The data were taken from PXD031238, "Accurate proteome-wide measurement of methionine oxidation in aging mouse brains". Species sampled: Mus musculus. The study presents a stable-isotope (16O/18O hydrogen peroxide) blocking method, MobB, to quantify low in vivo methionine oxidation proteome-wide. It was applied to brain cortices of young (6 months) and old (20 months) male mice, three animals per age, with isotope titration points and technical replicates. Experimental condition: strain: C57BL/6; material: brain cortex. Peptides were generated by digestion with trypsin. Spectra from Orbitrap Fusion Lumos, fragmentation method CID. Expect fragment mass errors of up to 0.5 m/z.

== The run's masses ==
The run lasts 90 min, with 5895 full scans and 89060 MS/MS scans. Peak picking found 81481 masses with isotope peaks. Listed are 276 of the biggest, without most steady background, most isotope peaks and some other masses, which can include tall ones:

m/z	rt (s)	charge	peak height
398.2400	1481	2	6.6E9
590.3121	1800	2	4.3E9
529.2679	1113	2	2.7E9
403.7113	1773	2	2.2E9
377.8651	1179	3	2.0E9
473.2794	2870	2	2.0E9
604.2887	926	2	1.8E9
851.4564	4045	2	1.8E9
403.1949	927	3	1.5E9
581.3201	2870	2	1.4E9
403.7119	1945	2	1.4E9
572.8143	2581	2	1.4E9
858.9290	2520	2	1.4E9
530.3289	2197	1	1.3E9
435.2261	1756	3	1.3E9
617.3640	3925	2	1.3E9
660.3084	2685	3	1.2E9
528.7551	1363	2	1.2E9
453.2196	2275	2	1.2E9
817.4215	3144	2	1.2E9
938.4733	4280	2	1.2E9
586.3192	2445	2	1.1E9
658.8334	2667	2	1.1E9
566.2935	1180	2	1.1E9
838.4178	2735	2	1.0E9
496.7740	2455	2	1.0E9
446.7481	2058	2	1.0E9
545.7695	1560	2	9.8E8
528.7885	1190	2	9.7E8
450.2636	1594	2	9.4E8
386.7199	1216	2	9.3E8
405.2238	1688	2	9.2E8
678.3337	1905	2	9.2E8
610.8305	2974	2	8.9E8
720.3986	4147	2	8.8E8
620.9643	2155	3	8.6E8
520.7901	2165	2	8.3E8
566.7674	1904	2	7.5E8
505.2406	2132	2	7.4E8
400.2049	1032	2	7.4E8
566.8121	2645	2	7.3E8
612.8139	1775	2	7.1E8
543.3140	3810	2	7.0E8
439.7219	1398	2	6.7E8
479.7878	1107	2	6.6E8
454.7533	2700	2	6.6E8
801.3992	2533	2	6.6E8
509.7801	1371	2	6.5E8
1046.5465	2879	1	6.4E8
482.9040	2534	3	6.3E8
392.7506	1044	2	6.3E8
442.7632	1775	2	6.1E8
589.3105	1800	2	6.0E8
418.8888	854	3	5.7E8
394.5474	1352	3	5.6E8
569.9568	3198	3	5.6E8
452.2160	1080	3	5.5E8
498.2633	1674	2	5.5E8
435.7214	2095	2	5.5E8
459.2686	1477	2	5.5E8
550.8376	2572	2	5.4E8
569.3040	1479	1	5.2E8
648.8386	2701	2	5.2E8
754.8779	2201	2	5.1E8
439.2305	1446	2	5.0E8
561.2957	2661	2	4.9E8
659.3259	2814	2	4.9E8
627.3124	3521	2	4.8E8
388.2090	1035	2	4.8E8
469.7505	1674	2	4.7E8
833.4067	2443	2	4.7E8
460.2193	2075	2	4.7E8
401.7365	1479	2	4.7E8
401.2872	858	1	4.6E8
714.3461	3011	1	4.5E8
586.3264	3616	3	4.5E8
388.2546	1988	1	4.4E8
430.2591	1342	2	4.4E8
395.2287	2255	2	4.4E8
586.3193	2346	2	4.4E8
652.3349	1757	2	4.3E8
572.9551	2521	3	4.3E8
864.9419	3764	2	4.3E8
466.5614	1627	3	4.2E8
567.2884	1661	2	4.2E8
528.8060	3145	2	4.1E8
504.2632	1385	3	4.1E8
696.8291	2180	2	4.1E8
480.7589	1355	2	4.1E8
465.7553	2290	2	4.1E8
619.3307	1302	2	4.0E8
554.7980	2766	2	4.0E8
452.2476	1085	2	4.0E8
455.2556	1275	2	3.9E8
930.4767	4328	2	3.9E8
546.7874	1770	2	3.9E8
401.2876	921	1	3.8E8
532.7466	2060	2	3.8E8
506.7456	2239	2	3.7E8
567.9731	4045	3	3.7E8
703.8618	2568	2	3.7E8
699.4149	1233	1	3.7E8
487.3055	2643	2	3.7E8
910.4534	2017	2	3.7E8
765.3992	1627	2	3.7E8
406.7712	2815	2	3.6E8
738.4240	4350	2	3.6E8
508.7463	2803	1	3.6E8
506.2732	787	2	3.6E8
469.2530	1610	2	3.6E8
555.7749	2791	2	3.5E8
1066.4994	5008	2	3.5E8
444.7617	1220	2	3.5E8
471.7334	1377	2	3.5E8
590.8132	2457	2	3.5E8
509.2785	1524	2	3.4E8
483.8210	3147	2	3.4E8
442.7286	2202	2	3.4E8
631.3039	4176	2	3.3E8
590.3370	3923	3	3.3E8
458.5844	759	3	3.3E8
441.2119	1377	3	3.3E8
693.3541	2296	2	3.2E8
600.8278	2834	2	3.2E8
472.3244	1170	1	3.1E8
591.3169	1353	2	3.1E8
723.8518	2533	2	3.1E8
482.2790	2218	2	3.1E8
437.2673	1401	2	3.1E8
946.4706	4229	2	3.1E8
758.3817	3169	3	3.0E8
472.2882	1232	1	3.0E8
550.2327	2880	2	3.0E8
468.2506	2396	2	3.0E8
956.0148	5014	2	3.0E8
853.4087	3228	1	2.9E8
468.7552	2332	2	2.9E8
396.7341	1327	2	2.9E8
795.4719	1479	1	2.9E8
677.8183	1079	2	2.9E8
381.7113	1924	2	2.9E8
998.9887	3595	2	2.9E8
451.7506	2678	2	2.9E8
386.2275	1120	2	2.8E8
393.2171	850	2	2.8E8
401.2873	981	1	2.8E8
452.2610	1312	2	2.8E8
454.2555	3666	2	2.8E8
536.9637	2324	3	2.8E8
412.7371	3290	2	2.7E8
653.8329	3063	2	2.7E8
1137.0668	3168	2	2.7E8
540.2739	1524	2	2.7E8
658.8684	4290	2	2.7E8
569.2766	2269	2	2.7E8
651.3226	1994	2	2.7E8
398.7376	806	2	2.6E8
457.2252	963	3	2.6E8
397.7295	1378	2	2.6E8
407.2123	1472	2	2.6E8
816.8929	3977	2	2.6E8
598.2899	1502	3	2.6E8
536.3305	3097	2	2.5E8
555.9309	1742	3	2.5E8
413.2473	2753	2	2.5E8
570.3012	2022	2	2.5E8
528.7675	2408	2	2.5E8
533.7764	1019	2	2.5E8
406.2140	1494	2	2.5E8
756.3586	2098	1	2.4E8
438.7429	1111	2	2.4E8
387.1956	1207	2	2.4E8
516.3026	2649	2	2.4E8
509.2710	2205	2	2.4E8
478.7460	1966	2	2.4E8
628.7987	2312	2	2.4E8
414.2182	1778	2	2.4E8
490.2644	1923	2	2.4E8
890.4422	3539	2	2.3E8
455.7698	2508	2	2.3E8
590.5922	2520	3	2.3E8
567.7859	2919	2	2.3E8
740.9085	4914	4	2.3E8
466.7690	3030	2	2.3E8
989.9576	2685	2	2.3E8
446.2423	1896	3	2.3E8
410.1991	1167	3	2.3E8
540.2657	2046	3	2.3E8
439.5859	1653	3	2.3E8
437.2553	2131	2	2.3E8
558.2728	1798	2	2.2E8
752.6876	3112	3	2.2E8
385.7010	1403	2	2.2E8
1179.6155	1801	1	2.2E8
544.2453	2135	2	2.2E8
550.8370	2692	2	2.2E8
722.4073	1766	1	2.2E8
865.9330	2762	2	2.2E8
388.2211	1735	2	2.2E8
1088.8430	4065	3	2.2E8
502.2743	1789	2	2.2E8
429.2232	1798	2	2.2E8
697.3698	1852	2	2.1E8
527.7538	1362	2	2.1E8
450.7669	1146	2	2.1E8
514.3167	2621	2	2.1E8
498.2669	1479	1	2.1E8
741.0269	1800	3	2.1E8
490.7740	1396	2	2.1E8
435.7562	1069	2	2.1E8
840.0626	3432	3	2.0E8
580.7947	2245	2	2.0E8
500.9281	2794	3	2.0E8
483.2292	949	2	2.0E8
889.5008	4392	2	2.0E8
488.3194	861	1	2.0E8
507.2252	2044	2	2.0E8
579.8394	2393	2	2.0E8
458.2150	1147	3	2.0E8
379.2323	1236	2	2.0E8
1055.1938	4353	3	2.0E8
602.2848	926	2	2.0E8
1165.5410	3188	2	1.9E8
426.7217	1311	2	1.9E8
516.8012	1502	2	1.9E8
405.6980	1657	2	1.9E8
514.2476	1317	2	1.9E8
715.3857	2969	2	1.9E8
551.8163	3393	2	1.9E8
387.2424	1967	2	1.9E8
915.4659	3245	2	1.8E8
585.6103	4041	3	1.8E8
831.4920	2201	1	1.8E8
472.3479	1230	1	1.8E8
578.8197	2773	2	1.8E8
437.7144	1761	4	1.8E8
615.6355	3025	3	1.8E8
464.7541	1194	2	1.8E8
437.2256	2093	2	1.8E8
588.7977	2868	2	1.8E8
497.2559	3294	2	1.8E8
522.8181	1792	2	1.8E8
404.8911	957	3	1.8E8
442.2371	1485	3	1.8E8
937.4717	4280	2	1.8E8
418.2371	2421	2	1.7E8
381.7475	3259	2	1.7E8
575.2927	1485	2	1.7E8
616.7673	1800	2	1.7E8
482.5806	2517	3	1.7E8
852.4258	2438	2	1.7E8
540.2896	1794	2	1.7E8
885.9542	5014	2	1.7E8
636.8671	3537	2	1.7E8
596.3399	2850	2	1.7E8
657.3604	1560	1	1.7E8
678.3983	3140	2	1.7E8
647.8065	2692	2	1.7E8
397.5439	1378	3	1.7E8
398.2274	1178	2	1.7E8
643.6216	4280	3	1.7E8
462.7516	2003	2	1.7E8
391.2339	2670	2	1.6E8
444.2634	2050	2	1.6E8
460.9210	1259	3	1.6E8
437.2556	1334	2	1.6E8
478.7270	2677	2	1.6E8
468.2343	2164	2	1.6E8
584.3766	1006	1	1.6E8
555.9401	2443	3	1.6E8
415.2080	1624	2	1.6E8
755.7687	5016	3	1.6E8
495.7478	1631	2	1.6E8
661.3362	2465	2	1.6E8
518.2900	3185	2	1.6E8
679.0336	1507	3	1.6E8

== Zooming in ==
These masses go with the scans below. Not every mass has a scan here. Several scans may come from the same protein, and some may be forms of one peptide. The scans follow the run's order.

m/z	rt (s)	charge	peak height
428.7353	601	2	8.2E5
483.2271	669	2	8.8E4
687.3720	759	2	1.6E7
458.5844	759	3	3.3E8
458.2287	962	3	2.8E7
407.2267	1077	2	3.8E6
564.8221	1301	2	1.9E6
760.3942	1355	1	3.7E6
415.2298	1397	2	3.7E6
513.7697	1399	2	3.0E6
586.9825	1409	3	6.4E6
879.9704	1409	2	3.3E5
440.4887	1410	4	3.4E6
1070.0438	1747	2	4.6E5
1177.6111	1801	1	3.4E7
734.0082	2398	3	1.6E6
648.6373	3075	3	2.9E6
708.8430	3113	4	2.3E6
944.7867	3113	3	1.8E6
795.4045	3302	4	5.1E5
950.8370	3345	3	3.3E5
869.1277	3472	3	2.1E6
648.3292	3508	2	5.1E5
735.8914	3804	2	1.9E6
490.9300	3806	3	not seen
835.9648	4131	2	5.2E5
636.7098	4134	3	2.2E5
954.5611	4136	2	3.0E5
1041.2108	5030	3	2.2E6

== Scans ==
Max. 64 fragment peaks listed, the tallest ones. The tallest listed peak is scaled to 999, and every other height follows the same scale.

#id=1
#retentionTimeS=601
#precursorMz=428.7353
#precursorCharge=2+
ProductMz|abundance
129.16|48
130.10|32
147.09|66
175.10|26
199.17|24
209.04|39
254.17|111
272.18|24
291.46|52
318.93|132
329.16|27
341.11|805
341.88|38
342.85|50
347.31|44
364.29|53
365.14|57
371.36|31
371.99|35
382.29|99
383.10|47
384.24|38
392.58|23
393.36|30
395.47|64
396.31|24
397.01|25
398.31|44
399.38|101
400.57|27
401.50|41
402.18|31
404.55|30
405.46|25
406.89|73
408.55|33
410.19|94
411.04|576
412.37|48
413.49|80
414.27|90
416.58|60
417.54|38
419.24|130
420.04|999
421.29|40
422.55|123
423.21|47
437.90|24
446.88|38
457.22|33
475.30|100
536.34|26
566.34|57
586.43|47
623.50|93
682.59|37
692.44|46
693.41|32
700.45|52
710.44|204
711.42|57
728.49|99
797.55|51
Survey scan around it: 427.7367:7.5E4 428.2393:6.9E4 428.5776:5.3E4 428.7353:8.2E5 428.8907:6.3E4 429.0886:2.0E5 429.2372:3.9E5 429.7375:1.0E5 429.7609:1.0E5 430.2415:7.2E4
Marked peaks:
147.09  y1
254.17  b2
364.29  b3-H2O
382.29  b3
420.04  parent-H2O++
475.30  y5
566.34  b5
623.50  b6
692.44  b7-H2O
700.45  y7
710.44  b7
711.42  b7 13C
Best candidate: RPQPSGSK
Match confidence: firm, 99%

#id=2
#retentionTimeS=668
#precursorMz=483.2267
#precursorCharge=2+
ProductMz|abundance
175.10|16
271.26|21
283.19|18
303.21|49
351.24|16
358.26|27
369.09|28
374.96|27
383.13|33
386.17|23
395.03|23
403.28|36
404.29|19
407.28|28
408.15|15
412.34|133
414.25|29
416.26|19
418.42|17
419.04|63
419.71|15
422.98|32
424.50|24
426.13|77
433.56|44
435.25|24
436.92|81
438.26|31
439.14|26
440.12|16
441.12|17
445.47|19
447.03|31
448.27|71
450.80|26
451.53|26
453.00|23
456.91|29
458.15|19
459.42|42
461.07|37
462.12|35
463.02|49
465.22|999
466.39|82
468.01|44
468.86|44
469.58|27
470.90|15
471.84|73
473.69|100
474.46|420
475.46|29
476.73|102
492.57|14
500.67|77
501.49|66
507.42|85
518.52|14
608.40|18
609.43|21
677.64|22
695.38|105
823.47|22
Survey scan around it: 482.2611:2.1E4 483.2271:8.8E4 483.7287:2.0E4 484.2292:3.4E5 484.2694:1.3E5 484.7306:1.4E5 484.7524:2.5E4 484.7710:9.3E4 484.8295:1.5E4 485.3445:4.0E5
Marked peaks:
358.26  b4
412.34  y7++
459.42  b5
474.46  parent-H2O++
507.42  y4
695.38  y6
823.47  y7
Best candidate: AAQSTAM[Oxidation]NR
Match confidence: fair, 75%

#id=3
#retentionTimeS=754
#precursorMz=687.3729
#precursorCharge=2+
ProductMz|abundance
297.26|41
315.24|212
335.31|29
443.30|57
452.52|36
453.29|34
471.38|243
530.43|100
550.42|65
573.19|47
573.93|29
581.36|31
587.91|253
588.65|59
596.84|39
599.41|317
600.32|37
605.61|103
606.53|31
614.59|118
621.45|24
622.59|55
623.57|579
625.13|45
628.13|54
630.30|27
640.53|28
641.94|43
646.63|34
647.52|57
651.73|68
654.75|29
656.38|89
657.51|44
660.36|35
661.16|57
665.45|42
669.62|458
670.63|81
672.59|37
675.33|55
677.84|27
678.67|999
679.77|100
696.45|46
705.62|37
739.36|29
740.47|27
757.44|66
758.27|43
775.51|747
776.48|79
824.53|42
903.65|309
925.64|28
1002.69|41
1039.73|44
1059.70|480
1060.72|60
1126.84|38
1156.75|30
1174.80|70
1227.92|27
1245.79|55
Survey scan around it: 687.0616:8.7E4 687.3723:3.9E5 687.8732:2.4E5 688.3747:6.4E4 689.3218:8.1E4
Marked peaks:
297.26  b3-H2O
315.24  b3
335.31  y3
471.38  b5
530.43  y10++
550.42  y5
581.36  b6-H2O
587.91  y11++
599.41  b6
600.32  b6 13C
605.61  b12-H2O++
614.59  b12++ or y12-H2O++
623.57  y12++
660.36  y6-H2O
678.67  parent-H2O++
696.45  b7
757.44  y7-H2O
775.51  y7
776.48  y7 13C
824.53  b8
903.65  y8
925.64  b9
1002.69  y9
1039.73  b10
1059.70  y10
1060.72  y10 13C
1126.84  b11
1156.75  y11-H2O
1174.80  y11
1245.79  y12
Best candidate: KADGVKPQTNSTK
Match confidence: firm, 99%

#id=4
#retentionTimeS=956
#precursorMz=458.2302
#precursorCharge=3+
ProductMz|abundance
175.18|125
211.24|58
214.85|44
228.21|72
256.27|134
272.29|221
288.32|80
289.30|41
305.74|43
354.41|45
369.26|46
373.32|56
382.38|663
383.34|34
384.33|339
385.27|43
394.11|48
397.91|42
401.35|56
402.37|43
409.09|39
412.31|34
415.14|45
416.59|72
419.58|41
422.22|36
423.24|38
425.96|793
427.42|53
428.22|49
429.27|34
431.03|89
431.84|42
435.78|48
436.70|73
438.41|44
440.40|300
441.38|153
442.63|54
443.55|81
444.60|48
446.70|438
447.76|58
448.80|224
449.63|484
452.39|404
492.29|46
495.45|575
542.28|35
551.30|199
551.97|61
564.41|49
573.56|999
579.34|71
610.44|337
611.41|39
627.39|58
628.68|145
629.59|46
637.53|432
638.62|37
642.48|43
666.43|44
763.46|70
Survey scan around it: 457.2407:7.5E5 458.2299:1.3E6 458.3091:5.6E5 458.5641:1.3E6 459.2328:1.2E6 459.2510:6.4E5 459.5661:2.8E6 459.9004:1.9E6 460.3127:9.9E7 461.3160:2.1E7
Marked peaks:
175.18  y1
228.21  b2
272.29  y2
305.74  b5++
382.38  y6++
384.33  b3
385.27  b3 13C
446.70  y7++
452.39  parent-H2O+++
495.45  y8++
551.30  b9++
573.56  y9++
579.34  y4
610.44  b5
611.41  b5 13C
637.53  y10++
666.43  y5
763.46  y6
Best candidate: VQRPEPSC[+47.9847]RPR
Match confidence: tentative, 40%

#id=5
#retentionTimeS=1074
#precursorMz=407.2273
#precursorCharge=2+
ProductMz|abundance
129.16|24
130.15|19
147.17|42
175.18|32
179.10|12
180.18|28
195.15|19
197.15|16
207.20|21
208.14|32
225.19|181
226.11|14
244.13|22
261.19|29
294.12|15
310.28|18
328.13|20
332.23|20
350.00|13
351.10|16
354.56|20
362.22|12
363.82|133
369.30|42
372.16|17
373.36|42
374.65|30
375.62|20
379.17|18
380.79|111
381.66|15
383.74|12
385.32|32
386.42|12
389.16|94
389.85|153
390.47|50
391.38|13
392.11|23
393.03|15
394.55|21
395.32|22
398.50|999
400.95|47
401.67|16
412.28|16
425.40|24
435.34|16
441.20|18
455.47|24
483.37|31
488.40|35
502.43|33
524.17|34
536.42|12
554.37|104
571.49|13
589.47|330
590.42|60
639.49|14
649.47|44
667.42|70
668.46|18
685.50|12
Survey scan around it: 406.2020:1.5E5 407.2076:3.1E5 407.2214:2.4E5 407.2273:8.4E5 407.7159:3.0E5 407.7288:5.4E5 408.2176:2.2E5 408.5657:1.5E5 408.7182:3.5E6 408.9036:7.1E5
Marked peaks:
129.16  y1-H2O
147.17  y1
207.20  b2-H2O
225.19  b2
363.82  y6++
373.36  y3
398.50  parent-H2O++
502.43  y4
554.37  b5
589.47  y5
590.42  y5 13C
649.47  b6-H2O
667.42  b6
668.46  b6 13C
Best candidate: SHSELLK
Match confidence: firm, 99%

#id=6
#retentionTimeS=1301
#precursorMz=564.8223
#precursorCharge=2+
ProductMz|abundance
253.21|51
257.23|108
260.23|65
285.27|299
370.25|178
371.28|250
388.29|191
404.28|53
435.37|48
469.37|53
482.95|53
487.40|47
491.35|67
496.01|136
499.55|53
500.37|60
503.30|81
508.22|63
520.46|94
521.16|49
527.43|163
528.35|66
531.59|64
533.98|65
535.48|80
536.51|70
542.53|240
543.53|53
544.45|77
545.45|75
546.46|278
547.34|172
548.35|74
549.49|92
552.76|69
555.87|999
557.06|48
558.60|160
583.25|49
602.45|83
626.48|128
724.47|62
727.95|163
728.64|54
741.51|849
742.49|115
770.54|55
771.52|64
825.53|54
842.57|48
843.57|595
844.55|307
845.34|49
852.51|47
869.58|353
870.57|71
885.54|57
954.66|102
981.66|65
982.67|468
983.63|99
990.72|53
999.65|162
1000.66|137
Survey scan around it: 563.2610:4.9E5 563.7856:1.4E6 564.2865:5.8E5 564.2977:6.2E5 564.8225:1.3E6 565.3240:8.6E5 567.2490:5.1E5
Marked peaks:
253.21  b2-NH3
260.23  y2
370.25  y3-H2O or a3
371.28  b6++ or y3-NH3
388.29  y3
503.30  y4
527.43  b4
528.35  b4 13C
555.87  parent-H2O++
602.45  y5
626.48  b5
724.47  b6-NH3
741.51  b6
742.49  b6 13C
842.57  y7-NH3
852.51  b7-NH3
869.58  b7
870.57  b7 13C
954.66  a8
982.67  b8
983.63  b8 13C
Best candidate: LRQEVDQLK
Match confidence: firm, 99%

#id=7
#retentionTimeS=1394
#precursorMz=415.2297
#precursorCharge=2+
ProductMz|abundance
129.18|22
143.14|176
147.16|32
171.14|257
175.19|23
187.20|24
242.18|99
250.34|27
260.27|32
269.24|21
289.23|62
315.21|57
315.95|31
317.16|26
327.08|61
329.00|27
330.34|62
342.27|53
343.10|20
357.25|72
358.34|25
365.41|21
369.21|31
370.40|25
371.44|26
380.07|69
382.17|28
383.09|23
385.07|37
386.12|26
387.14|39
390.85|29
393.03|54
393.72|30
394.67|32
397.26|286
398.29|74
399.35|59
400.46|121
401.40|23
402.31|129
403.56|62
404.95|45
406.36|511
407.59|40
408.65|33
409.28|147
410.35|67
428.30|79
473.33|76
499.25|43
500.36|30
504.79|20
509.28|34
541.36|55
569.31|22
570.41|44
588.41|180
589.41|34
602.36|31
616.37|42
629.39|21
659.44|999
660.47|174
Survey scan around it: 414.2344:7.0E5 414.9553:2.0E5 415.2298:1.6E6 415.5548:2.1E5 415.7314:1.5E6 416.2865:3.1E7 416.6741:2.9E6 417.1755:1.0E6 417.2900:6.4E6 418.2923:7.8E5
Marked peaks:
143.14  a2
171.14  b2
175.19  y1
242.18  b3
289.23  y2
357.25  b4
358.34  b4 13C
402.31  y3
406.36  parent-H2O++
428.30  b5
473.33  y4
541.36  b6
570.41  y5-H2O
588.41  y5
589.41  y5 13C
659.44  y6
660.47  y6 13C
Best candidate: AVADALNR
Match confidence: firm, 99%

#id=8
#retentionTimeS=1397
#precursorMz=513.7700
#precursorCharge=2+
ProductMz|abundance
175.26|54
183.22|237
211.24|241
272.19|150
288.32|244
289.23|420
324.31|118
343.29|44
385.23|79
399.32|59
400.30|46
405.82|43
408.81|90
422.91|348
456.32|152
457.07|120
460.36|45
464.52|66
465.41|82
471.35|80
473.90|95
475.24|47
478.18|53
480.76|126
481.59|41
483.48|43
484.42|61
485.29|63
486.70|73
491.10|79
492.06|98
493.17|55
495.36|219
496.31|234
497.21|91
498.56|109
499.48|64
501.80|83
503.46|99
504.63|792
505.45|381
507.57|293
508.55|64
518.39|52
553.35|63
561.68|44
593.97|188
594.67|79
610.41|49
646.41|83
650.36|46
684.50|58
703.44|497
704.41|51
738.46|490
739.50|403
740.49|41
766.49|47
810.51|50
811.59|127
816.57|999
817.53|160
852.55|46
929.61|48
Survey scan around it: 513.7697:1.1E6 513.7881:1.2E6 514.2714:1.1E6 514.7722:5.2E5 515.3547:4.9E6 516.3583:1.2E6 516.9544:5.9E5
Marked peaks:
175.26  y1
183.22  a2
211.24  b2
272.19  y2-NH3
289.23  y2
324.31  b3
408.81  y7++
456.32  y8-H2O++
465.41  y8++
504.63  parent-H2O++
518.39  y4
646.41  y5
703.44  y6
704.41  y6 13C
738.46  b7
816.57  y7
817.53  y7 13C
852.55  b8
929.61  y8
Best candidate: PILGQNDNR
Match confidence: firm, 99%

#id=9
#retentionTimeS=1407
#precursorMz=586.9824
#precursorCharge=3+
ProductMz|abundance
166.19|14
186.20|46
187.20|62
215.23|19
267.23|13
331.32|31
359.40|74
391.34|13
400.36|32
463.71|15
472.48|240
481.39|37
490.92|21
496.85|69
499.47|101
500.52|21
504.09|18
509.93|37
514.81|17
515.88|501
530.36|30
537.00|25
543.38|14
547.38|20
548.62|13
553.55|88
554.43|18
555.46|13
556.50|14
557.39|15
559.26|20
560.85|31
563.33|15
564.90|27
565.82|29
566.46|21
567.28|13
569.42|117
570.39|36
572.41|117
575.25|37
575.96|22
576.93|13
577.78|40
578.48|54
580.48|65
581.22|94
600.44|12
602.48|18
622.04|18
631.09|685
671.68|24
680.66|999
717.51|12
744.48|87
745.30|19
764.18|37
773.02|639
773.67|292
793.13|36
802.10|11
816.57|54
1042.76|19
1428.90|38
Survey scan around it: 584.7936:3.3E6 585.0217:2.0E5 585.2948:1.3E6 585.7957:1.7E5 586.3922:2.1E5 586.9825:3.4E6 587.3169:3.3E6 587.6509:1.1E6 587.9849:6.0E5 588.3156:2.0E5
Marked peaks:
187.20  a2
331.32  y2
359.40  y6++
400.36  b4
472.48  y8++
481.39  b5-H2O
496.85  y13+++
499.47  b5
500.52  b5 13C
515.88  y14+++
530.36  y4-NH3
537.00  y9++
553.55  y15+++
580.48  y10++
581.22  parent-H2O+++
631.09  y11++
671.68  y12-H2O++
680.66  y12++
744.48  y13++
764.18  y14-H2O++
773.02  y14++
793.13  b15++
816.57  b8
1428.90  b14
Best candidate: TLGKVTSEPEAVSERR
Match confidence: firm, 99%

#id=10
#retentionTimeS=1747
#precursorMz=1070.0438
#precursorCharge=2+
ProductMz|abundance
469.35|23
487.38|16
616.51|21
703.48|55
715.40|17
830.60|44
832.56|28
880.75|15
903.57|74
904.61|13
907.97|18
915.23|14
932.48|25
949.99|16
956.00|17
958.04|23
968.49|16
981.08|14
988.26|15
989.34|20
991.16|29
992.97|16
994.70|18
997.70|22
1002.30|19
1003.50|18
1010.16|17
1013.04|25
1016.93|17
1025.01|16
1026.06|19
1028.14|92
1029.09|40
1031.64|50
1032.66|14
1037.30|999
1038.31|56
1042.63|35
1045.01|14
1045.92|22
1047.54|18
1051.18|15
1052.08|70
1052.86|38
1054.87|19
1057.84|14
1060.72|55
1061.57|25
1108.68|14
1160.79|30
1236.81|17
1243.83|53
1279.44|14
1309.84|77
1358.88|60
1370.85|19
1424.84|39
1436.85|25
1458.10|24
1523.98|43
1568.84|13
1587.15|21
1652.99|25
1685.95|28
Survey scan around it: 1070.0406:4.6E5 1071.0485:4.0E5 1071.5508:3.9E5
Marked peaks:
469.35  b5-H2O
703.48  y6
830.60  b8
832.56  y7
903.57  y8
904.61  y8 13C
1031.64  y9
1032.66  y9 13C
1160.79  y10
Best candidate: ASTKVEVDM[Oxidation]EKAESLQVTR as its M+2 isotope
Match confidence: good, 90%

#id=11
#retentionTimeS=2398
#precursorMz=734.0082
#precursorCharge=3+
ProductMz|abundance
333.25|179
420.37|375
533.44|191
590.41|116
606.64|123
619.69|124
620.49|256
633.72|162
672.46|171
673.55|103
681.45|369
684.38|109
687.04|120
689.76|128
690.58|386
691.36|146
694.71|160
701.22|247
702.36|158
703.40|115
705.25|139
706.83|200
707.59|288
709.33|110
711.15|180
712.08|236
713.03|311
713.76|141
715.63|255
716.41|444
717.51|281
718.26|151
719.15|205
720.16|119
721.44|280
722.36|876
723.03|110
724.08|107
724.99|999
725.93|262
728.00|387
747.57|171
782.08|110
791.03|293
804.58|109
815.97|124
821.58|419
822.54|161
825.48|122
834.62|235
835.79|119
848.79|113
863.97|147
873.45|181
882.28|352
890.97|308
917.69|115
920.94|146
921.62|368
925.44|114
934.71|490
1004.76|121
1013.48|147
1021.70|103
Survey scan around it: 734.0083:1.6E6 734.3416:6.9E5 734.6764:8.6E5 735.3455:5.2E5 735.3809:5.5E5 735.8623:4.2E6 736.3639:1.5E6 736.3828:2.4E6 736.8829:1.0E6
Marked peaks:
333.25  y3
420.37  y4
533.44  y5
590.41  b11++
620.49  y6
690.58  b13++
707.59  y7
747.57  b14++
791.03  b15++
821.58  y8
822.54  y8 13C
834.62  b16++
882.28  b17-H2O++
890.97  b17++
934.71  y9 or b18++
1021.70  y10
Best candidate: GVSGDREEN[Deamidated]SFSLNSSISSAR
Match confidence: tentative, 55%
Other candidates: GVSGDR[Deamidated]EENSFSLNSSISSAR (speculative, 35%)
Localization is not certain.

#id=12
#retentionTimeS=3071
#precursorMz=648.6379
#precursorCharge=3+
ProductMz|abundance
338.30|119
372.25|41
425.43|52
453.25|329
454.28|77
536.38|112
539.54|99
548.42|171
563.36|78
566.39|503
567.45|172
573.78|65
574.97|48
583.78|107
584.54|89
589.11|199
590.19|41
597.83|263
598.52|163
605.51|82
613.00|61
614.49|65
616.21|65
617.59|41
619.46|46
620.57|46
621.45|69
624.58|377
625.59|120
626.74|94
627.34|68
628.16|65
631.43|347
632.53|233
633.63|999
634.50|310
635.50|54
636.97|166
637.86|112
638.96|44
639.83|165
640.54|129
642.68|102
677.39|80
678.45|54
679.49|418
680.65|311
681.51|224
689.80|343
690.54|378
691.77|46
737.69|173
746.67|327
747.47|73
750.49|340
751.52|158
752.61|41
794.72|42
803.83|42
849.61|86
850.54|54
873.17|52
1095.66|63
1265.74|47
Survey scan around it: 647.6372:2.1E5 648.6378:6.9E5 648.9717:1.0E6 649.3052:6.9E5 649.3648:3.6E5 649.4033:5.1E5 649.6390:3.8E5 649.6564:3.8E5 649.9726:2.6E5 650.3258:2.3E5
Marked peaks: -
Best candidate: no confident match

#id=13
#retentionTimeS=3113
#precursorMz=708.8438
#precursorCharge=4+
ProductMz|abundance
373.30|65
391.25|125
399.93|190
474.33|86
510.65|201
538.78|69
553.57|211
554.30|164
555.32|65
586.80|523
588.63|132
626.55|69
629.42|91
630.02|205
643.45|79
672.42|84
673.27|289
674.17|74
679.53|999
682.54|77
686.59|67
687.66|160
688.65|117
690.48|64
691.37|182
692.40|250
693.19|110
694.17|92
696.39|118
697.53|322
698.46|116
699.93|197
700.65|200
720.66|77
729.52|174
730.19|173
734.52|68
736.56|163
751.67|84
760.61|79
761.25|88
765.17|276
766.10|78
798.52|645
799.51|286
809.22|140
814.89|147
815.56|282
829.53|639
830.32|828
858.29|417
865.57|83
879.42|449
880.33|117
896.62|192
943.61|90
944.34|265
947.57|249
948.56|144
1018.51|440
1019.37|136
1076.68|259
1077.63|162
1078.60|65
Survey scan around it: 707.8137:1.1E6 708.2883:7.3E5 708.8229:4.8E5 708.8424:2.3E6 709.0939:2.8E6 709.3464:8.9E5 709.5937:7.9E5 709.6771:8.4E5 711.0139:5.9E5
Marked peaks:
373.30  y3-H2O
391.25  y3
399.93  y6++
554.30  y4
555.32  y4 13C
586.80  b12++ or b18+++
729.52  b15++
765.17  b16++
798.52  y6
799.51  y6 13C
829.53  b17++
830.32  y14++
879.42  b18++
943.61  b19++
Best candidate: TADKNKLEGAGSATIAEVEM[Oxidation]PFYEDK as its M+2 isotope
Match confidence: fair, 75%

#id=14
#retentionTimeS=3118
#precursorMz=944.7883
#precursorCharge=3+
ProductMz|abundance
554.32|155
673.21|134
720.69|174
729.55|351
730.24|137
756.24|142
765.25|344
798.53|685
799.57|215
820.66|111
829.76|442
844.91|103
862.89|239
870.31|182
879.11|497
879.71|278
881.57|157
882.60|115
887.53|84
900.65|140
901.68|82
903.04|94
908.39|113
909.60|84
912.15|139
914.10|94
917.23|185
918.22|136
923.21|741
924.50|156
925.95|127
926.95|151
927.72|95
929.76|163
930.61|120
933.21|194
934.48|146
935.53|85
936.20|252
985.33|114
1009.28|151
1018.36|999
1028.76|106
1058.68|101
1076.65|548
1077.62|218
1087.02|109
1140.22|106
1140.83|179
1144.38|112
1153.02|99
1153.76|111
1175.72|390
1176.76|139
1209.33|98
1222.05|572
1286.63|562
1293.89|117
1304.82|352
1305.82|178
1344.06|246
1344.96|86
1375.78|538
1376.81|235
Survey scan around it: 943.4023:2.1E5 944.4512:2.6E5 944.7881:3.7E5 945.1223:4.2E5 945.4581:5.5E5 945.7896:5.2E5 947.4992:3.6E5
Marked peaks:
554.32  y4
729.55  b15++
765.25  b16++
798.53  y6
799.57  y6 13C
829.76  b17++ or y14++
879.11  b18++
900.65  b8
901.68  b8 13C
1087.02  y20++
Best candidate: TADKNKLEGAGSATIAEVEM[Oxidation]PFYEDK as its M+2 isotope
Match confidence: fair, 65%

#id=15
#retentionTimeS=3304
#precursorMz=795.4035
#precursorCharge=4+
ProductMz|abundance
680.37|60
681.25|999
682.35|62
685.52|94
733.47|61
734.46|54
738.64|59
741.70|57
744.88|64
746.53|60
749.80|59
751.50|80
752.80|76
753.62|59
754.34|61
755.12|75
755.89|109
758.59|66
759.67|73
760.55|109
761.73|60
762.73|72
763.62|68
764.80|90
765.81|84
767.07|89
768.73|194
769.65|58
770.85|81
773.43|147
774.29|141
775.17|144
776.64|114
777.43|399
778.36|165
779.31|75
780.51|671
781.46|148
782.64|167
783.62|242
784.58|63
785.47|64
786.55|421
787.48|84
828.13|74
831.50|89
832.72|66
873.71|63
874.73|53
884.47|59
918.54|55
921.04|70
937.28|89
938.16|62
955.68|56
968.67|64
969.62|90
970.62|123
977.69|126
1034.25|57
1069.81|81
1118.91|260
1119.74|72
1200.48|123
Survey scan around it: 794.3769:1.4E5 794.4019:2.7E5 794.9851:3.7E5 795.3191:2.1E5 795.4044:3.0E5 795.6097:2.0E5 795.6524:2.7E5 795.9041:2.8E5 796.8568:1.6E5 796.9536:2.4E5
Marked peaks:
780.51  y7
781.46  y7 13C
782.64  b15-H2O++
921.04  y16++
970.62  y26+++
977.69  y17++
1118.91  b21++
1200.48  b22++
Best candidate: LGVTADDVKNVIIWGNHSSTQYPDVNHAK
Match confidence: fair, 65%

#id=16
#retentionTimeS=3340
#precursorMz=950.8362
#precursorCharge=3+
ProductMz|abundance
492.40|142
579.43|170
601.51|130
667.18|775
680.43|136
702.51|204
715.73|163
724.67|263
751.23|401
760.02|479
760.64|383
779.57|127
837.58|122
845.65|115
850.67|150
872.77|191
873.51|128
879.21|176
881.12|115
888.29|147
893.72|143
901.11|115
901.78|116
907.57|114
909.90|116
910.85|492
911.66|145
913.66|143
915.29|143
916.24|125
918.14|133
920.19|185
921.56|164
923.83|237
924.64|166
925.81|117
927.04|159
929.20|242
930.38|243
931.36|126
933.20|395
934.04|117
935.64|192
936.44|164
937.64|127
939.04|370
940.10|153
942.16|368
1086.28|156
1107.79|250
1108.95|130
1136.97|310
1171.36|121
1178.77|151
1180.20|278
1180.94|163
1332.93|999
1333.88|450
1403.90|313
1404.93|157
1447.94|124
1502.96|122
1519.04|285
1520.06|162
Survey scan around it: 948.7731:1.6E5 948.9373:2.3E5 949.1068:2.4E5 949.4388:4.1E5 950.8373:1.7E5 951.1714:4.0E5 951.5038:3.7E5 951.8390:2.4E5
Marked peaks:
492.40  y4
579.43  y5
667.18  y14++
680.43  y6
702.51  y15++
715.73  b17-H2O++
724.67  b17++
751.23  b18-H2O++
760.02  b18++
779.57  y7
837.58  b9
850.67  y8
872.77  b21++
901.11  b22++
915.29  y20++
1086.28  b26++
1107.79  y11
1108.95  y11 13C
1136.97  b27++
1171.36  b28-H2O++
1178.77  y12 or b14
1180.20  b28++
1332.93  y14
1333.88  y14 13C
1403.90  y15
1404.93  y15 13C
1447.94  b17
1502.96  y16
1519.04  b18
1520.06  b18 13C
Best candidate: SEPKPSGPGAGGGVGLVAPGAGVTAVTSPFTK
Match confidence: good, 90%

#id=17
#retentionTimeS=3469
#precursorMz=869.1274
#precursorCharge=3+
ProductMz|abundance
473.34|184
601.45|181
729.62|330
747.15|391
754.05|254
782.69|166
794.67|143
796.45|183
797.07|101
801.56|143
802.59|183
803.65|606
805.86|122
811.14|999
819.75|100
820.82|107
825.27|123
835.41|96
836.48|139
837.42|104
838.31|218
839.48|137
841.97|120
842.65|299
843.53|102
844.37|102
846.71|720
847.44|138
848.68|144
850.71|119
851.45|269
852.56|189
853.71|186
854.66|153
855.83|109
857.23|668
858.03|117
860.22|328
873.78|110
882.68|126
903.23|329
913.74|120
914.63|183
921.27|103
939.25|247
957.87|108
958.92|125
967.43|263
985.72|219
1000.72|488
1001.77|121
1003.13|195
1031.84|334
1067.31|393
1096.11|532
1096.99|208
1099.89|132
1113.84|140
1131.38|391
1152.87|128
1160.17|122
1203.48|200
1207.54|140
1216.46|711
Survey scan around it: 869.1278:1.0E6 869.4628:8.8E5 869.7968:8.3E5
Marked peaks:
473.34  y5
601.45  y6
729.62  y7
747.15  y14++
754.05  b14++
782.69  y15++
801.56  b7
803.65  b15++
811.14  y16++
842.65  y8
843.53  y8 13C
846.71  y17++
882.68  b17++
903.23  y18++
913.74  y9
914.63  b8
939.25  b18++
967.43  y19++
985.72  b9
1000.72  y10
1001.77  y10 13C
1003.13  b19++
1031.84  y20++
1067.31  b20++
1099.89  y11
1113.84  b11
1131.38  b22++
1152.87  y22++
1203.48  y23++
1216.46  b24++
Best candidate: VTTLEEQLAGAHQQVSALQQGAGIR
Match confidence: firm, 99%

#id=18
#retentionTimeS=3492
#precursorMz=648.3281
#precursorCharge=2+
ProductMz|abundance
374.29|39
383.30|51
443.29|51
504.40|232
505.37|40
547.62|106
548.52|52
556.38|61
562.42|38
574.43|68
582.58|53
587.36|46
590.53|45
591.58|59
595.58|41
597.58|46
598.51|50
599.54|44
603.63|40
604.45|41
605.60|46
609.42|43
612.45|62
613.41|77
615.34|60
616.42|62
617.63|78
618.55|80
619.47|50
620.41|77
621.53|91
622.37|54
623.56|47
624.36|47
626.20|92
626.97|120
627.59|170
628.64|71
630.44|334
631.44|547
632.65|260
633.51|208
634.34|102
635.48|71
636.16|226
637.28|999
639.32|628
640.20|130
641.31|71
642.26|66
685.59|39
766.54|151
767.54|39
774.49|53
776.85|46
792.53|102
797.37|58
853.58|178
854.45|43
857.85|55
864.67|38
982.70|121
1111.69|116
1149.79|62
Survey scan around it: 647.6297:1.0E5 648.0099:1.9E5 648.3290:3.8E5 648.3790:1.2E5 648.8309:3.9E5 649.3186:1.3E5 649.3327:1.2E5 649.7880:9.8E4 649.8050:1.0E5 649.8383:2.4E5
Marked peaks:
443.29  b4
504.40  y4
505.37  y4 13C
547.62  y9-H2O++
556.38  y9++
639.32  parent-H2O++
766.54  y6
767.54  y6 13C
774.49  b7-H2O
792.53  b7
853.58  y7
854.45  y7 13C
982.70  y8
1111.69  y9
1149.79  b10
Best candidate: IAEESN[Deamidated]FPFIK
Match confidence: good, 95%

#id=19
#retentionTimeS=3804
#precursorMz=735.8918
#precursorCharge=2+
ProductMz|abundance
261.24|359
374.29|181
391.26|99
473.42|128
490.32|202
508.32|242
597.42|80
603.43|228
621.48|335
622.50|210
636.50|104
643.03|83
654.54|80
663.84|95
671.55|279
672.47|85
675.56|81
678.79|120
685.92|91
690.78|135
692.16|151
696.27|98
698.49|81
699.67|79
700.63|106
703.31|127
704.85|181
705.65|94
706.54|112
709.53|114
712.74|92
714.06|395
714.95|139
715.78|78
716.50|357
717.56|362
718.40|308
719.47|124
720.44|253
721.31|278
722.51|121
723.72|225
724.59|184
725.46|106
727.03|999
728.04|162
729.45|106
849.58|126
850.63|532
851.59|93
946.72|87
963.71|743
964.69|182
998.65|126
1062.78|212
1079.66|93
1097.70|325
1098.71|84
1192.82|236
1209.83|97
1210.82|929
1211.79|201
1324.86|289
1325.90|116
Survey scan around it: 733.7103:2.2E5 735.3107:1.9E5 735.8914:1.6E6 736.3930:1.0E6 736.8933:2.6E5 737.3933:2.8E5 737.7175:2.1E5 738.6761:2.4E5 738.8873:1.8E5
Marked peaks:
261.24  y2
374.29  y3
391.26  b4-H2O
473.42  y4
490.32  b5-H2O
508.32  b5
603.43  b6-H2O or y5-NH3
621.48  b6
716.50  b7-H2O
849.58  b8
1324.86  y11
1325.90  y11 13C
Best candidate: SGTYVLIDM[Oxidation]VLNK as its M+2 isotope
Match confidence: firm, 99%

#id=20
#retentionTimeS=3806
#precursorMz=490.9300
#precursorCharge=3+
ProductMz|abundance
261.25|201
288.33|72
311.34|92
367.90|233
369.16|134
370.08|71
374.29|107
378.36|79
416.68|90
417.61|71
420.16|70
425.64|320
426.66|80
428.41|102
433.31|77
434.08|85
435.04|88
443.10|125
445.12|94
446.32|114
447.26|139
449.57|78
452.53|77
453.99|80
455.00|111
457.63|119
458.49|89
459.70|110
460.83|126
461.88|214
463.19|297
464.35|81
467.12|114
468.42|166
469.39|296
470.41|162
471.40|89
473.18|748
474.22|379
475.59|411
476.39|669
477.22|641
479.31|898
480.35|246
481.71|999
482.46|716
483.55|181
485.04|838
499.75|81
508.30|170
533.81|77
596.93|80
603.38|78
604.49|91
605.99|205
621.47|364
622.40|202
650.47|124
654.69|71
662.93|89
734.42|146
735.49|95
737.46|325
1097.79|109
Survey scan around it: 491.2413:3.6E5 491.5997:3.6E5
Marked peaks:
261.25  y2
311.34  b6++
367.90  b7++
374.29  y3
425.64  b8++
473.18  y4
481.71  y8++
508.30  b5
621.47  b6
662.93  y11++
734.42  b7
Best candidate: SGTYVLIDM[Oxidation]VLNK as its M+2 isotope
Match confidence: firm, 99%

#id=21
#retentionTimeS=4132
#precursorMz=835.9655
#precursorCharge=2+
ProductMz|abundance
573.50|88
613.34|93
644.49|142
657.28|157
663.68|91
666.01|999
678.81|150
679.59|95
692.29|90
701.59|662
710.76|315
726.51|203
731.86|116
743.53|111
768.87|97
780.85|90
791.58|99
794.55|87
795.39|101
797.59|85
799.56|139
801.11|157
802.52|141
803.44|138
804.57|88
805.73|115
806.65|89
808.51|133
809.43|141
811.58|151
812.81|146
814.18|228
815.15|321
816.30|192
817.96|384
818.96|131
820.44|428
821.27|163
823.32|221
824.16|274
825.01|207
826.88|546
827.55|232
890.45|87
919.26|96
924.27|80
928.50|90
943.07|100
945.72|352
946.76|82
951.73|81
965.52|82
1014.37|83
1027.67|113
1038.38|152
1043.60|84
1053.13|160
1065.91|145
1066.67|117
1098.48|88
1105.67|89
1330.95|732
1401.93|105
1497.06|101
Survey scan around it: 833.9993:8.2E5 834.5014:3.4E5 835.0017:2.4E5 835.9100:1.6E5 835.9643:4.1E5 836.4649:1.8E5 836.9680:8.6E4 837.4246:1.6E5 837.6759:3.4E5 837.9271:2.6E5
Marked peaks:
613.34  y5-NH3
666.01  y11++
701.59  y12++
726.51  y6-NH3
743.53  y6
826.88  parent-H2O++
890.45  y7
928.50  b9
1105.67  y9
1330.95  y11
1401.93  y12
Best candidate: GLVAPQNTFLENIVR
Match confidence: good, 90%

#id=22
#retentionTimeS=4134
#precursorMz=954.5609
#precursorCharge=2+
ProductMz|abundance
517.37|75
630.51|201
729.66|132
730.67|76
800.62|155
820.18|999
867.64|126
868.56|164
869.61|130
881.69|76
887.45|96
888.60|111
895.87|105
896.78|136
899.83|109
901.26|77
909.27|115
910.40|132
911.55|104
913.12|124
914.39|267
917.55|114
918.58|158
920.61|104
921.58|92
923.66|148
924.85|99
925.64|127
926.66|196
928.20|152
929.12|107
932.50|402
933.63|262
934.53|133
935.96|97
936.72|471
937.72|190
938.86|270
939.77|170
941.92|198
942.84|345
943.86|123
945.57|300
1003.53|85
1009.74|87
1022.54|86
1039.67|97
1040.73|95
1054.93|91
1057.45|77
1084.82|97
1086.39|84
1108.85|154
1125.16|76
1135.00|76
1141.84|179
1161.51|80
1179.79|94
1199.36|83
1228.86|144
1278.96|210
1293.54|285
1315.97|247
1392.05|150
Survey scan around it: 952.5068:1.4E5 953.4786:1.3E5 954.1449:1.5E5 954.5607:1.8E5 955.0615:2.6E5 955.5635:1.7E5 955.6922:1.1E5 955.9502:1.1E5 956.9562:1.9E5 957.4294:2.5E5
Marked peaks:
517.37  y4
630.51  y5
729.66  y6
730.67  y6 13C
800.62  y7
820.18  y16++
899.83  y8
945.57  parent-H2O++
1009.74  b11
1084.82  y10
1108.85  b12
1141.84  y11
1179.79  b13
1228.86  y12
1278.96  b14
1315.97  y13
1392.05  b15
Best candidate: VAVPLLSSGGQVAVLELQK
Match confidence: firm, 99%

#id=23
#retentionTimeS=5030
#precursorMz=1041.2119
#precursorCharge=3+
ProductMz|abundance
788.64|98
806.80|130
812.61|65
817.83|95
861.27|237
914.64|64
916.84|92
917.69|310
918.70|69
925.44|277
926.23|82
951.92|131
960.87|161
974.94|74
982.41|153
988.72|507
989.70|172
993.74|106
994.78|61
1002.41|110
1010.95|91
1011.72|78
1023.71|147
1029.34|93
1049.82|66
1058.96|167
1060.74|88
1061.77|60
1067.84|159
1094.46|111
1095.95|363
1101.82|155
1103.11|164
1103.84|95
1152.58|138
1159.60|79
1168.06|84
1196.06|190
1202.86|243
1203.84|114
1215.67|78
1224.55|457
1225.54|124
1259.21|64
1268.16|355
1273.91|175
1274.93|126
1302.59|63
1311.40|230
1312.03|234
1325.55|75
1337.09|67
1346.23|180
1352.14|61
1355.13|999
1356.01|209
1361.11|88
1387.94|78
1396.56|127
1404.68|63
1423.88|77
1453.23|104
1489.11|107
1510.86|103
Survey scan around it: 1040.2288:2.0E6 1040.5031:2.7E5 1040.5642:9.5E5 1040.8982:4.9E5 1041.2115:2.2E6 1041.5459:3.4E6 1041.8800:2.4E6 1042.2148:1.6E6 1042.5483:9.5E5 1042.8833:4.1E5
Marked peaks:
788.64  y8
806.80  y16++
914.64  b10-H2O
917.69  y9
918.70  y9 13C
960.87  b19++
982.41  y19++
988.72  y10
989.70  y10 13C
1002.41  b20-H2O++
1067.84  b21++
1094.46  b22-H2O++
1095.95  y21++
1101.82  y11
1152.58  y22++
1168.06  b23++
1196.06  y23++
1202.86  y12
1203.84  y12 13C
1224.55  y24++
1268.16  y25++
1273.91  y13
1311.40  y26++
1325.55  b26++
1355.13  y27++
1361.11  b27++
1396.56  b28++
1404.68  y28++
1423.88  b14
1510.86  b15
Best candidate: LSNVSSSGSINLLESPQLATLAEDVTAALAK + a sodium ion in place of a proton (+21.982 Da) (site open)
Match confidence: good, 90%

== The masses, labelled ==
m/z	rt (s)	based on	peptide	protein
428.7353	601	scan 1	RPQPSGSK	Lonp1
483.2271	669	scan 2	AAQSTAM[Oxidation]NR (uncertain)	Nsf, if the peptide is right
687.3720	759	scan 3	KADGVKPQTNSTK	Camk2b
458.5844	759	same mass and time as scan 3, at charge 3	KADGVKPQTNSTK	Camk2b
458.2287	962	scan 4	VQRPEPSC[+47.9847]RPR (only a guess)	Map6, if the peptide is right
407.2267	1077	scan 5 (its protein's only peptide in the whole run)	SHSELLK	Cacng3 (rests on one peptide)
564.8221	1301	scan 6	LRQEVDQLK	Ppfia4
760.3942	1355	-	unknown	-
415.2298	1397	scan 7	AVADALNR	Map6
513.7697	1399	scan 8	PILGQNDNR	Ndrg3
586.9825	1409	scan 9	TLGKVTSEPEAVSERR	Map2
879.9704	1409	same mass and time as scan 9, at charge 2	TLGKVTSEPEAVSERR	Map2
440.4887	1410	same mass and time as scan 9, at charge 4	TLGKVTSEPEAVSERR	Map2
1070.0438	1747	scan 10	ASTKVEVDM[Oxidation]EKAESLQVTR as its M+2 isotope	Nsf
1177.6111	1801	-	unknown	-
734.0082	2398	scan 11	GVSGDREEN[Deamidated]SFSLNSSISSAR (site uncertain)	Map2
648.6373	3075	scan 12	unknown	-
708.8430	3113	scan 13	TADKNKLEGAGSATIAEVEM[Oxidation]PFYEDK as its M+2 isotope (uncertain)	Map2, if the peptide is right
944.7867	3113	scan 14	TADKNKLEGAGSATIAEVEM[Oxidation]PFYEDK as its M+2 isotope (uncertain)	Map2, if the peptide is right
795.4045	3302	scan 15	LGVTADDVKNVIIWGNHSSTQYPDVNHAK (uncertain)	Mdh1, if the peptide is right
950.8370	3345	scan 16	SEPKPSGPGAGGGVGLVAPGAGVTAVTSPFTK	Ttbk1
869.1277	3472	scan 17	VTTLEEQLAGAHQQVSALQQGAGIR	Ppfia4
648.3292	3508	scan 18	IAEESN[Deamidated]FPFIK	Nsf
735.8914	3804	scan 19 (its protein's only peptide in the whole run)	SGTYVLIDM[Oxidation]VLNK as its M+2 isotope	Ptprn2 (rests on one peptide)
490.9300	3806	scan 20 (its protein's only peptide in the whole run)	SGTYVLIDM[Oxidation]VLNK as its M+2 isotope	Ptprn2 (rests on one peptide)
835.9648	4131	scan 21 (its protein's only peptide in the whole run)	GLVAPQNTFLENIVR	Kcnh1 (or a close relative) (rests on one peptide)
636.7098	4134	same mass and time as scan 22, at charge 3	VAVPLLSSGGQVAVLELQK	Coro7
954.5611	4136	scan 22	VAVPLLSSGGQVAVLELQK	Coro7
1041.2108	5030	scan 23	LSNVSSSGSINLLESPQLATLAEDVTAALAK and a sodium ion in place of a proton (+21.982 Da), position not fixed by the fragments	Map2

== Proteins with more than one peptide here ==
- Scans 6 and 17: 2 peptides of Liprin-alpha 4 (Ppfia4, B8QI36). These scans cover residues 179-203 and 462-470 of its 1187 residues.
- Scans 9, 11 and 23: 3 peptides of Microtubule-associated protein 2 (Map2, P20357). These scans cover residues 514-529, 1558-1578 and 1795-1825 of its 1828 residues. Scans 13 and 14 may belong here too.
- Scans 10 and 18: 2 peptides of Vesicle-fusing ATPase (Nsf, P46460). These scans cover residues 459-477 and 556-566 of its 744 residues. Scan 2 may belong here too.